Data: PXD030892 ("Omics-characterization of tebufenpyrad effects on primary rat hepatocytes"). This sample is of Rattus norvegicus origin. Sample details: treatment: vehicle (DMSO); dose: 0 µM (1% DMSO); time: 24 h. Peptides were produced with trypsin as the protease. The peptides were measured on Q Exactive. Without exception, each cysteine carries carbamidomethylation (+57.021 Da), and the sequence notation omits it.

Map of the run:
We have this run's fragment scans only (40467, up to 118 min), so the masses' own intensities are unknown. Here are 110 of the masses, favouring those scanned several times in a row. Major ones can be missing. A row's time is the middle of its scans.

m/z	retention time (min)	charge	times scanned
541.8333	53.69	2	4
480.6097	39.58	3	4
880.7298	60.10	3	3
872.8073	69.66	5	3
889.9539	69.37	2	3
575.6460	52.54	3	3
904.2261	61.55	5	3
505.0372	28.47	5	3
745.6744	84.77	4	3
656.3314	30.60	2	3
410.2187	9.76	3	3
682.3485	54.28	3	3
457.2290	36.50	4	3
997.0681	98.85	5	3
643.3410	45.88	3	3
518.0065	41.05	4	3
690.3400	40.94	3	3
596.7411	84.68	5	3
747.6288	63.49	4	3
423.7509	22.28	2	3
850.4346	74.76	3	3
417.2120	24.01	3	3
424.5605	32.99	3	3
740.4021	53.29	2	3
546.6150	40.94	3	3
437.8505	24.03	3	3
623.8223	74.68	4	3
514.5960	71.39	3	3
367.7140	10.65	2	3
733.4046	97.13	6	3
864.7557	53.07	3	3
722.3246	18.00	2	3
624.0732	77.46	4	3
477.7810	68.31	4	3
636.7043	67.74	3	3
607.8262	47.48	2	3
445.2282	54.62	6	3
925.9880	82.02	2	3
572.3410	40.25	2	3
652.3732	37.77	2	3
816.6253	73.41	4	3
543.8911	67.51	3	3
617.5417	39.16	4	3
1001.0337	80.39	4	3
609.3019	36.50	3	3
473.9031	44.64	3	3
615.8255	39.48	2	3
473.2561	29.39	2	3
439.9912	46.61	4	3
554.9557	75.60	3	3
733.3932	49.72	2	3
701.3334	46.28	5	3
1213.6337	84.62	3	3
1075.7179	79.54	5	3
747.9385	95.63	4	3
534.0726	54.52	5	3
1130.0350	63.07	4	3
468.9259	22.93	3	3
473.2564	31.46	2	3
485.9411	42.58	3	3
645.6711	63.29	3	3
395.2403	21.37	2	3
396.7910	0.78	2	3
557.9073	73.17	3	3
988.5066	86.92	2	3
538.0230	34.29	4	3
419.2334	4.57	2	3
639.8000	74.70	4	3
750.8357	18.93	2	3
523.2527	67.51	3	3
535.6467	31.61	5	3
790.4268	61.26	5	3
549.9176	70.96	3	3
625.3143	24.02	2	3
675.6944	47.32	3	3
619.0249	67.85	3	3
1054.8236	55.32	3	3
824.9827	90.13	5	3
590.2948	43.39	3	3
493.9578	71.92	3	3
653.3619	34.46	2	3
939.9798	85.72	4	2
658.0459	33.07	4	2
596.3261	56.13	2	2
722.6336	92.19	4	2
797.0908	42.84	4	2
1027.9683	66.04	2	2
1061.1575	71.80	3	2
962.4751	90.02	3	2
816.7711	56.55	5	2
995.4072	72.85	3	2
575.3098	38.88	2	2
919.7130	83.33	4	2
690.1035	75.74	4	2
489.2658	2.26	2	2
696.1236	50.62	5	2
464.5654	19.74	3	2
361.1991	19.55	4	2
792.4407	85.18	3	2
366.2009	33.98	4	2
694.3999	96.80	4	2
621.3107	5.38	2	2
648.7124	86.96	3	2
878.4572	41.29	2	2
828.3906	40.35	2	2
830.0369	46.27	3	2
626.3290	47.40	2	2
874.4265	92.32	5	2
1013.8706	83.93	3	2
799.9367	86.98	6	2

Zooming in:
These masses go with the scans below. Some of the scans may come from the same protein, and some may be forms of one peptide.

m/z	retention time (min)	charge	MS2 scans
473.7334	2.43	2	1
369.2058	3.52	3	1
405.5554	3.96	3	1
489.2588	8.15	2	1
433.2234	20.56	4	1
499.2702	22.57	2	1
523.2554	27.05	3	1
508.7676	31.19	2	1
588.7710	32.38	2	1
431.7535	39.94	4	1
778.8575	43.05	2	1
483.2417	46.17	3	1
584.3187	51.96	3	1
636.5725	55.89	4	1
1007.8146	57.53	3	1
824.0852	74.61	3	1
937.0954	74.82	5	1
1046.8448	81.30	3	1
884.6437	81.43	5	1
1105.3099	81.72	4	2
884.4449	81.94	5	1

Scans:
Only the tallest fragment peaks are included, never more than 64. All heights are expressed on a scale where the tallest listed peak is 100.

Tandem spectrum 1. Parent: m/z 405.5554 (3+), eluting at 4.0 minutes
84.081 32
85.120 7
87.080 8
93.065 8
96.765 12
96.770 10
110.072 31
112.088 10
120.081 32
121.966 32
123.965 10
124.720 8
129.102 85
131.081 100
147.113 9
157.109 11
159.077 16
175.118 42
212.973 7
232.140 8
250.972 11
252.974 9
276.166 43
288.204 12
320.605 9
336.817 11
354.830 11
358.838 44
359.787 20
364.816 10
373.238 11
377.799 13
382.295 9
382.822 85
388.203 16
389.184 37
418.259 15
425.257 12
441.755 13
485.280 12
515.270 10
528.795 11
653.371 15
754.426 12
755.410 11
Putative peptide: SASSKTEVHIR, 99%
Protein: Cytosol aminopeptidase (Lap3, Q68FS4)
Ion assignments:
m/z 84.081: K-NH3 immonium
m/z 110.072: H immonium
m/z 112.088: R-NH3 immonium
m/z 131.081: a(2)
m/z 157.109: y(1)-H2O
m/z 159.077: b(2)
m/z 175.118: y(1)
m/z 288.204: y(2)
m/z 425.257: y(3)
m/z 441.755: y(7)++
m/z 485.280: y(8)++
m/z 528.795: y(9)++
m/z 653.371: y(5)
m/z 754.426: y(6)

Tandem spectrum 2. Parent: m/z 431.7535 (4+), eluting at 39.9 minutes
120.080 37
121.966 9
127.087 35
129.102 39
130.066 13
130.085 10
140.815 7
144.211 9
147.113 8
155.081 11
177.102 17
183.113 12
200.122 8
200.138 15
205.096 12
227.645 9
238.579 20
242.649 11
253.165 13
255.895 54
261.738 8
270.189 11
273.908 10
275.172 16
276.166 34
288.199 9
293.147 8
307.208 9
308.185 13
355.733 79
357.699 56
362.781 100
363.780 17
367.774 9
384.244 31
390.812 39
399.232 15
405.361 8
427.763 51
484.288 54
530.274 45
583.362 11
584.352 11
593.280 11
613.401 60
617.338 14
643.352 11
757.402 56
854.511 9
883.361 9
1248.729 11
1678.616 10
Putative peptide: LREMLNISGPPLKAGK, 99%
Protein: Cytosol aminopeptidase (Lap3, Q68FS4)
Ion assignments:
m/z 127.087: b(2)-NH3++
m/z 129.102: y(1)-H2O
m/z 130.085: y(1)-NH3
m/z 147.113: y(1)
m/z 200.122: b(3)++
m/z 253.165: b(2)-NH3
m/z 270.189: b(2)
m/z 275.172: y(3)
m/z 307.208: y(6)++
m/z 355.733: y(7)++
m/z 384.244: y(8)++
m/z 399.232: b(3)
m/z 427.763: y(9)++
m/z 530.274: b(4)
m/z 613.401: y(6)
m/z 643.352: b(5)
m/z 757.402: b(6)
m/z 854.511: y(9)

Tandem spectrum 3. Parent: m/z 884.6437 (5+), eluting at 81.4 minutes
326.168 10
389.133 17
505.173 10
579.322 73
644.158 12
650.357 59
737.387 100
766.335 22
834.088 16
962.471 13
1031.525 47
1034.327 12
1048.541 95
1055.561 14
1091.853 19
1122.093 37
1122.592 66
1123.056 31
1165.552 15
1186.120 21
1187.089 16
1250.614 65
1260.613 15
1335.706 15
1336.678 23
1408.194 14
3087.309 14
Putative peptide: GLQVALEEFHRHPPVQWAFQEIGVDSADDLFFSAGTFVR as its M+3 isotope, 60%
Protein: Retinoic acid receptor responder protein 2 (Rarres2, Q5BK77), if the peptide is right
Ion assignments:
m/z 579.322: y(5)
m/z 650.357: y(6)
m/z 737.387: y(7)
m/z 834.088: b(21)+++
m/z 1031.525: y(9)
m/z 1048.541: b(18)++
m/z 1122.093: b(19)++
m/z 1122.592: b(19)++ 13C
m/z 1186.120: b(20)++
m/z 1250.614: b(21)++
m/z 1335.706: b(23)++

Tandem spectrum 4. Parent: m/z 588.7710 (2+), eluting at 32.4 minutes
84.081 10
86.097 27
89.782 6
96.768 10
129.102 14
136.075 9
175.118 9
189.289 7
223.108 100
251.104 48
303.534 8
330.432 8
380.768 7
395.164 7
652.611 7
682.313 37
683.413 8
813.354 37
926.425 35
Putative peptide: SYLMTNYER, 99%
Protein: gamma-glutamylcyclotransferase (Ggct, D3ZPV8)
Ion assignments:
m/z 86.097: L/I immonium
m/z 136.075: Y immonium
m/z 175.118: y(1)
m/z 223.108: a(2)
m/z 251.104: b(2)
m/z 682.313: y(5)
m/z 813.354: y(6)

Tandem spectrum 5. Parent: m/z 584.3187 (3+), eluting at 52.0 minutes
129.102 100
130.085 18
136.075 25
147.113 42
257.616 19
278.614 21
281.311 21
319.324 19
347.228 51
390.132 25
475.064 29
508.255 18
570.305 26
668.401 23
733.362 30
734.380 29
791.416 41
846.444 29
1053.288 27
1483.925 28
Putative peptide: IFTHAYLLDTEVSIK as its M+1 isotope, 90%
Protein: Aldehyde dehydrogenase, cytosolic 1 (Aldh1a7, P13601)
Ion assignments:
m/z 129.102: y(1)-H2O
m/z 130.085: y(1)-NH3
m/z 136.075: Y immonium
m/z 147.113: y(1)
m/z 347.228: y(3)
m/z 570.305: b(5)
m/z 733.362: b(6)
m/z 791.416: y(7)
m/z 846.444: b(7)

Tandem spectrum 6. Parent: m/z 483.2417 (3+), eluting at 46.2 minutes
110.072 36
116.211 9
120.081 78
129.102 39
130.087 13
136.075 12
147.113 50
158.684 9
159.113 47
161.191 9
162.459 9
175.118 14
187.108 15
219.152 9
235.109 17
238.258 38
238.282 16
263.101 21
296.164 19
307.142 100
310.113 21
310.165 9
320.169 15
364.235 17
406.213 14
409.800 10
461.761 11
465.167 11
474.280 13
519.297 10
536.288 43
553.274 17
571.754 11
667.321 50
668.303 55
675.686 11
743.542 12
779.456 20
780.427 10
Putative peptide: ILHGDMIDFVCK, 99%
Protein: Coagulation factor XIII B chain (F13b, B1H260)
Ion assignments:
m/z 110.072: H immonium
m/z 120.081: F immonium
m/z 129.102: y(1)-H2O
m/z 130.087: y(1)-NH3
m/z 147.113: y(1)
m/z 235.109: DF-CO internal
m/z 263.101: DF internal
m/z 307.142: y(2)
m/z 310.113: HGD internal
m/z 364.235: b(3)
m/z 406.213: y(3)
m/z 536.288: b(5)
m/z 553.274: y(4)
m/z 667.321: b(6)
m/z 668.303: y(5)

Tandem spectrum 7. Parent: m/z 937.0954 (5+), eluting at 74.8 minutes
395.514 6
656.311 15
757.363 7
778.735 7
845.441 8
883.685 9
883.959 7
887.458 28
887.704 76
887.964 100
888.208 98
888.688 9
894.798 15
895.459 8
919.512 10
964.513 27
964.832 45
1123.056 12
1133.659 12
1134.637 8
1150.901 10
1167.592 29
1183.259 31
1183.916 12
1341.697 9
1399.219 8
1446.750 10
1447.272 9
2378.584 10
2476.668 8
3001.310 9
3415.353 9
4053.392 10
Putative peptide: unknown

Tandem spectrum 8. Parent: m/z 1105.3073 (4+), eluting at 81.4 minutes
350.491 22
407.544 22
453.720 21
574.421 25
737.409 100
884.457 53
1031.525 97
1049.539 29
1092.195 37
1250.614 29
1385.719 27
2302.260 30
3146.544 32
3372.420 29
Putative peptide: GLQVALEEFHRHPPVQWAFQEIGVDSADDLFFSAGTFVR as its M+2 isotope, 55%
Protein: Retinoic acid receptor responder protein 2 (Rarres2, Q5BK77), if the peptide is right
Ion assignments:
m/z 737.409: y(7)
m/z 884.457: y(8)
m/z 1031.525: y(9)
m/z 1250.614: b(21)++

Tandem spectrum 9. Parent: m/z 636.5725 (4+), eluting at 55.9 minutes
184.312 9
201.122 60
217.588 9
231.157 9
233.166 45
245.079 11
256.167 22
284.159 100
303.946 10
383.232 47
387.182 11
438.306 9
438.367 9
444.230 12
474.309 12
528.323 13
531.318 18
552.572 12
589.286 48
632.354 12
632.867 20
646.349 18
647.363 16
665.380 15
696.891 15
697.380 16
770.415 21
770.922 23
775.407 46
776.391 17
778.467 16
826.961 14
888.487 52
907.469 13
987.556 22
Putative peptide: DLGVDETCLFESEGLVLHKQPR as its M+1 isotope, 90%
Protein: Similar to growth arrest-specific protein 2-mouse (Predicted), isoform CRA_b (Gas2, A6JBH5)
Ion assignments:
m/z 201.122: a(2)
m/z 528.323: y(4)
m/z 632.354: y(11)++
m/z 665.380: y(5)
m/z 696.891: y(12)++
m/z 770.415: y(13)++
m/z 770.922: y(13)++ 13C
m/z 778.467: y(6)
m/z 826.961: y(14)++

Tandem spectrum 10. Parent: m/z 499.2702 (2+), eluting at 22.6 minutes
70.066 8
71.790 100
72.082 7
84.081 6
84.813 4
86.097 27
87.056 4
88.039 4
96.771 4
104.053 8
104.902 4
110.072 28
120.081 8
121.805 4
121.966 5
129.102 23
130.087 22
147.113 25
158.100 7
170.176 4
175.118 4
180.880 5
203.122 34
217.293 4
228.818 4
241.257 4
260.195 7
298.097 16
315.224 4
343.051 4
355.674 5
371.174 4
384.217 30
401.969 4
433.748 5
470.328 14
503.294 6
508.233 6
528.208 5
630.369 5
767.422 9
Putative peptide: MVHCPILK, 99%
Protein: Retinoic acid receptor responder protein 2 (Rarres2, Q5BK77)
Ion assignments:
m/z 70.066: P immonium
m/z 72.082: V immonium
m/z 84.081: K-NH3 immonium
m/z 86.097: L/I immonium
m/z 104.053: M immonium
m/z 110.072: H immonium
m/z 129.102: y(1)-H2O
m/z 130.087: y(1)-NH3
m/z 147.113: y(1)
m/z 203.122: a(2)
m/z 260.195: y(2)
m/z 298.097: HC internal
m/z 371.174: CPI internal
m/z 384.217: y(6)++
m/z 433.748: y(7)++
m/z 470.328: y(4)
m/z 508.233: HCPI internal
m/z 528.208: b(4)
m/z 630.369: y(5)
m/z 767.422: y(6)

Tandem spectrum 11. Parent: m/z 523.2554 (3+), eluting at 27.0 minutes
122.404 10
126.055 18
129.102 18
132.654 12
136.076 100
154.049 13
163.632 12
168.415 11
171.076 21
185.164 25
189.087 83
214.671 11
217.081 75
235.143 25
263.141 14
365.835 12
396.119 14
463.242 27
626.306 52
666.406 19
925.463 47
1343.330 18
Putative peptide: SEVYYSGDKVTYR as its M+1 isotope, 75%
Protein: Coagulation factor XIII B chain (F13b, B1H260), if the peptide is right
Ion assignments:
m/z 136.076: Y immonium
m/z 189.087: a(2)
m/z 217.081: b(2)
m/z 235.143: VY-CO internal
m/z 263.141: VY internal
m/z 463.242: y(8)++
m/z 626.306: y(10)++
m/z 666.406: y(5)
m/z 925.463: y(8)

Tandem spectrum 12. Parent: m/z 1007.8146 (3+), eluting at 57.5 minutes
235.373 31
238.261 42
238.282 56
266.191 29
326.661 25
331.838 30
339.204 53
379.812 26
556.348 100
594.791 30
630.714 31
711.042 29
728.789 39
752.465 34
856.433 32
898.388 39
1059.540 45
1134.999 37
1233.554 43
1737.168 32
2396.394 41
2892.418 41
Putative peptide: unidentified

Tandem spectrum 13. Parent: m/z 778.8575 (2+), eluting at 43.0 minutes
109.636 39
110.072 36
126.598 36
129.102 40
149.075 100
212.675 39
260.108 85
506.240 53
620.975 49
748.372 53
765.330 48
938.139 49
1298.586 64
Putative peptide: MQSFSEVELNNMK, 90%
Protein: Dystroglycan 1 (Dag1, F1M8K0)
Ion assignments:
m/z 129.102: y(1)-H2O
m/z 260.108: b(2)
m/z 506.240: y(4)
m/z 748.372: y(6)

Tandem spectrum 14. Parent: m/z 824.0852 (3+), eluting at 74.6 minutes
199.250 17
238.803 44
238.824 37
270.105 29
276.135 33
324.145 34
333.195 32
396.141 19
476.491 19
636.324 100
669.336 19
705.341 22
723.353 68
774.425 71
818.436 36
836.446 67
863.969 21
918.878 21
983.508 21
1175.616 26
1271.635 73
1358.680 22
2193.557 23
Putative peptide: WHGGIATIFQSPGDEVWGVVWK as its M+1 isotope, 90%
Protein: gamma-glutamylcyclotransferase (Ggct, D3ZPV8)
Ion assignments:
m/z 276.135: b(5)++
m/z 324.145: b(2)
m/z 333.195: y(2)
m/z 636.324: y(11)++
m/z 705.341: b(7)-H2O
m/z 723.353: b(7)
m/z 774.425: y(6)
m/z 818.436: b(8)-H2O
m/z 836.446: b(8)
m/z 983.508: b(9)
m/z 1271.635: y(11)
m/z 1358.680: y(12)

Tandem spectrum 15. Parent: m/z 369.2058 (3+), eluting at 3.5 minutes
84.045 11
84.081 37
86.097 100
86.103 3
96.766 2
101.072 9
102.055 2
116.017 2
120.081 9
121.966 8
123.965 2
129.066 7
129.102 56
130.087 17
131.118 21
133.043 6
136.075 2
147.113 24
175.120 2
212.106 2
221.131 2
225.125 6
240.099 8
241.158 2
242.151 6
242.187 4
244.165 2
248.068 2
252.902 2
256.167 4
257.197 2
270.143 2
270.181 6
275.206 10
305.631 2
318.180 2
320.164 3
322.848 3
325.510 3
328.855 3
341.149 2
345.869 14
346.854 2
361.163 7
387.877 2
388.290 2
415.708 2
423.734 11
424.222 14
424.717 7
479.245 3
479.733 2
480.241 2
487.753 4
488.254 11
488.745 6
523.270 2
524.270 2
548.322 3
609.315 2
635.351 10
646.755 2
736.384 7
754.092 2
Putative peptide: LQQTSCLKK, 90%
Protein: Retinoic acid receptor responder protein 2 (Rarres2, Q5BK77)
Ion assignments:
m/z 84.045: Q-NH3 immonium
m/z 84.081: K-NH3 immonium
m/z 86.097: L/I immonium
m/z 101.072: Q immonium
m/z 129.102: y(1)-H2O
m/z 130.087: y(1)-NH3
m/z 133.043: C(cam) immonium
m/z 147.113: y(1)
m/z 225.125: b(2)-NH3
m/z 242.151: b(2)
m/z 242.187: LK internal
m/z 248.068: SC internal
m/z 257.197: y(2)-H2O
m/z 275.206: y(2)
m/z 318.180: y(5)++
m/z 388.290: y(3)
m/z 423.734: y(7)-H2O++
m/z 424.222: y(7)-NH3++
m/z 487.753: y(8)-H2O++
m/z 488.254: y(8)-NH3++
m/z 548.322: y(4)
m/z 635.351: y(5)

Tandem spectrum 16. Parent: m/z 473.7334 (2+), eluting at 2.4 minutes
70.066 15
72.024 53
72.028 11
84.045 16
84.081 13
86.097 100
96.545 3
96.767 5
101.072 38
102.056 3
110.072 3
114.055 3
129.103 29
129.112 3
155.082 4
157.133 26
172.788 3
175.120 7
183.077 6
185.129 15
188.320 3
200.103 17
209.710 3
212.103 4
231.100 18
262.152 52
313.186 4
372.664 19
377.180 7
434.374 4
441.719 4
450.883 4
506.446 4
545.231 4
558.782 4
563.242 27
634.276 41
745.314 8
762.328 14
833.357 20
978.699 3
Putative peptide: IAQAGEDSR, 99%
Protein: Retinoic acid receptor responder protein 2 (Rarres2, Q5BK77)
Ion assignments:
m/z 84.045: E-H2O immonium
m/z 86.097: L/I immonium
m/z 101.072: Q immonium
m/z 102.056: E immonium
m/z 157.133: a(2)
m/z 175.120: y(1)
m/z 185.129: b(2)
m/z 200.103: AQ internal
m/z 262.152: y(2)
m/z 313.186: b(3)
m/z 372.664: y(7)-H2O++
m/z 377.180: y(3)
m/z 545.231: y(5)-H2O
m/z 563.242: y(5)
m/z 634.276: y(6)
m/z 745.314: y(7)-NH3
m/z 762.328: y(7)

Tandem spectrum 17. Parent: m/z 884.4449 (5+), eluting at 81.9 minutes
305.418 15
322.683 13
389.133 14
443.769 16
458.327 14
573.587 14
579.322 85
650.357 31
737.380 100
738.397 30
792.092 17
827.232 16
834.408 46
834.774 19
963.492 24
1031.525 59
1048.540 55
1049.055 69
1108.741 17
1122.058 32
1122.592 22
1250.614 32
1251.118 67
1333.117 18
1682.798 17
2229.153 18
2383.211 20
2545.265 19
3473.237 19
Putative peptide: GLQVALEEFHRHPPVQWAFQEIGVDSADDLFFSAGTFVR as its M+2 isotope, 60%
Protein: Retinoic acid receptor responder protein 2 (Rarres2, Q5BK77), if the peptide is right
Ion assignments:
m/z 579.322: y(5)
m/z 650.357: y(6)
m/z 737.380: y(7)
m/z 1031.525: y(9)
m/z 1048.540: b(18)++
m/z 1122.058: b(19)++
m/z 1250.614: b(21)++
m/z 1251.118: b(21)++ 13C

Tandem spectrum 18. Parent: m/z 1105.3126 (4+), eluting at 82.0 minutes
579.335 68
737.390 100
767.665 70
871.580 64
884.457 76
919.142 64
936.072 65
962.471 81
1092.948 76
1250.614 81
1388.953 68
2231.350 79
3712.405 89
Putative peptide: GLQVALEEFHRHPPVQWAFQEIGVDSADDLFFSAGTFVR as its M+2 isotope, 55%
Protein: Retinoic acid receptor responder protein 2 (Rarres2, Q5BK77), if the peptide is right
Ion assignments:
m/z 579.335: y(5)
m/z 737.390: y(7)
m/z 884.457: y(8)
m/z 1250.614: b(21)++

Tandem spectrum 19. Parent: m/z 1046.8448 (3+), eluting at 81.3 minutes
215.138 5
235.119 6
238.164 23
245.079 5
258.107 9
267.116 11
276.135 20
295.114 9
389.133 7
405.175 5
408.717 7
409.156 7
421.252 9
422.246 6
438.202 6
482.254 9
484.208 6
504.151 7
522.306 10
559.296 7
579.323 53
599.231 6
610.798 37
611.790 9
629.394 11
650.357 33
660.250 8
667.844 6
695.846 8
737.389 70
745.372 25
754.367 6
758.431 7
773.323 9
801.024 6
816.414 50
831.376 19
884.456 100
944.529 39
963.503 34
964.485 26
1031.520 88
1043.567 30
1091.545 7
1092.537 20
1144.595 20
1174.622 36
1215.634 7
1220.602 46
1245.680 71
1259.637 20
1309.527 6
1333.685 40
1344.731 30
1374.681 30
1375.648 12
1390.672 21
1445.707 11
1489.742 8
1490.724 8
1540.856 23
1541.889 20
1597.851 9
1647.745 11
Putative peptide: HPPVQWAFQEIGVDSADDLFFSAGTFVR as its M+2 isotope, 99%
Protein: Retinoic acid receptor responder protein 2 (Rarres2, Q5BK77)
Ion assignments:
m/z 235.119: b(2)
m/z 258.107: QE internal
m/z 276.135: FQ internal
m/z 405.175: FQE internal
m/z 408.717: b(7)++
m/z 421.252: y(3)
m/z 482.254: b(8)++
m/z 522.306: y(4)
m/z 559.296: b(5)
m/z 579.323: y(5)
m/z 610.798: b(10)++
m/z 650.357: y(6)
m/z 695.846: b(12)++
m/z 737.389: y(7)
m/z 745.372: b(6)
m/z 816.414: b(7)
m/z 884.456: y(8)
m/z 1031.520: y(9)
m/z 1091.545: b(9)
m/z 1144.595: y(10)
m/z 1220.602: b(10)
m/z 1259.637: y(11)
m/z 1333.685: b(11)
m/z 1374.681: y(12)
m/z 1390.672: b(12)
m/z 1445.707: y(13)
m/z 1489.742: b(13)
m/z 1647.745: y(15)

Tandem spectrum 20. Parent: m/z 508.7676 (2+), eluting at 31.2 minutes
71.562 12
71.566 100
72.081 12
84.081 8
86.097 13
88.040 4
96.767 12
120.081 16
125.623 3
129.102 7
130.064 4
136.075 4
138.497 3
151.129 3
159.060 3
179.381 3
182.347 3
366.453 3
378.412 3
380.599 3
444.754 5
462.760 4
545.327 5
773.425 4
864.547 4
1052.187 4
Putative peptide: unknown

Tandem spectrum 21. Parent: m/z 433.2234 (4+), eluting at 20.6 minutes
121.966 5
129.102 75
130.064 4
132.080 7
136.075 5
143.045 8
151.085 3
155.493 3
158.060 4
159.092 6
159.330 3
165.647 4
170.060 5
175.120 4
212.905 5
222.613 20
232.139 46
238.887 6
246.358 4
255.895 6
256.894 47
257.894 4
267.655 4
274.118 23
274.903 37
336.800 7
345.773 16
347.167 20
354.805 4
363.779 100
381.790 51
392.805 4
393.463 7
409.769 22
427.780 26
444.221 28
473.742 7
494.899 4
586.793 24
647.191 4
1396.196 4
Putative peptide: DWKKPECTIKPN[+0.9840]GR, 90%
Protein: Retinoic acid receptor responder protein 2 (Rarres2, Q5BK77)
Ion assignments:
m/z 159.092: W immonium
m/z 175.120: y(1)
m/z 222.613: y(4)++
m/z 232.139: y(2)
m/z 274.118: a(2)
m/z 347.167: y(3)
m/z 444.221: y(4)
m/z 473.742: y(8)++
m/z 586.793: y(10)++

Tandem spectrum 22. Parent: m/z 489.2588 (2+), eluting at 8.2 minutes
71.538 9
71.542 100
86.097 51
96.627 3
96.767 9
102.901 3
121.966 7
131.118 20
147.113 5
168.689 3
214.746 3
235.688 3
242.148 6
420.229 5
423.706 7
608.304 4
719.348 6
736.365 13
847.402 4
Relative to scan 15, this peptide measures about 128.09 Da lighter. Shared peaks include scan 15's b(2) and y(1). Moved by the same mass: that scan's y(4) to 420.229 (y(3) here).
Putative peptide: LQQTSCLK, 99%
Protein: Retinoic acid receptor responder protein 2 (Rarres2, Q5BK77)
Ion assignments:
m/z 86.097: L/I immonium
m/z 147.113: y(1)
m/z 242.148: b(2)
m/z 420.229: y(3)
m/z 423.706: y(7)-H2O++
m/z 608.304: y(5)
m/z 719.348: y(6)-NH3
m/z 736.365: y(6)
m/z 847.402: y(7)-NH3

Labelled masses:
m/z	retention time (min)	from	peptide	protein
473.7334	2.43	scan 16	IAQAGEDSR	Rarres2
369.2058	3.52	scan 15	LQQTSCLKK	Rarres2
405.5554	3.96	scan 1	SASSKTEVHIR	Lap3
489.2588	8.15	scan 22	LQQTSCLK	Rarres2
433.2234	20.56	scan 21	DWKKPECTIKPN[+0.9840]GR	Rarres2
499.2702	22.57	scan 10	MVHCPILK	Rarres2
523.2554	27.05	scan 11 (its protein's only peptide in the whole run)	SEVYYSGDKVTYR as its M+1 isotope (uncertain)	F13b, if the peptide is right (rests on one peptide)
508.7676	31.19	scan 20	unknown	-
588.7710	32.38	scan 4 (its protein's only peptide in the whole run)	SYLMTNYER	Ggct (rests on one peptide)
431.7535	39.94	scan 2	LREMLNISGPPLKAGK	Lap3
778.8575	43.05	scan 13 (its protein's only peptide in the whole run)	MQSFSEVELNNMK	Dag1 (rests on one peptide)
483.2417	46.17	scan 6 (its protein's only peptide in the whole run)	ILHGDMIDFVCK	F13b (rests on one peptide)
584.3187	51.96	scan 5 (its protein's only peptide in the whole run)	IFTHAYLLDTEVSIK as its M+1 isotope	Aldh1a7 (rests on one peptide)
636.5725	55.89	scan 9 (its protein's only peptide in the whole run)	DLGVDETCLFESEGLVLHKQPR as its M+1 isotope	Gas2 (rests on one peptide)
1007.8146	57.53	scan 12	unknown	-
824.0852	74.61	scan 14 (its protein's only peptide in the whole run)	WHGGIATIFQSPGDEVWGVVWK as its M+1 isotope	Ggct (rests on one peptide)
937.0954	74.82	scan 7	unknown	-
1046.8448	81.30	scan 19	HPPVQWAFQEIGVDSADDLFFSAGTFVR as its M+2 isotope	Rarres2
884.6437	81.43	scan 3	GLQVALEEFHRHPPVQWAFQEIGVDSADDLFFSAGTFVR as its M+3 isotope (uncertain)	Rarres2, if the peptide is right
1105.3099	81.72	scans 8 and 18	GLQVALEEFHRHPPVQWAFQEIGVDSADDLFFSAGTFVR as its M+2 isotope (uncertain)	Rarres2, if the peptide is right
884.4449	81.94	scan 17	GLQVALEEFHRHPPVQWAFQEIGVDSADDLFFSAGTFVR as its M+2 isotope (uncertain)	Rarres2, if the peptide is right

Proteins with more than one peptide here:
- Scans 1 and 2: 2 peptides of Cytosol aminopeptidase (Lap3, Q68FS4). These scans cover residues 67-82 and 225-235 of its 519 residues.
- Scans 4 and 14: 2 peptides of gamma-glutamylcyclotransferase (Ggct, D3ZPV8). These scans cover residues 74-95 and 134-142 of its 198 residues.
- Scans 10, 15, 16, 19, 21 and 22: 6 peptides of Retinoic acid receptor responder protein 2 (Rarres2, Q5BK77). These scans cover residues 42-69, 74-96, 116-123 and 138-146 of its 163 residues. Scans 3, 8, 17 and 18 may belong here too.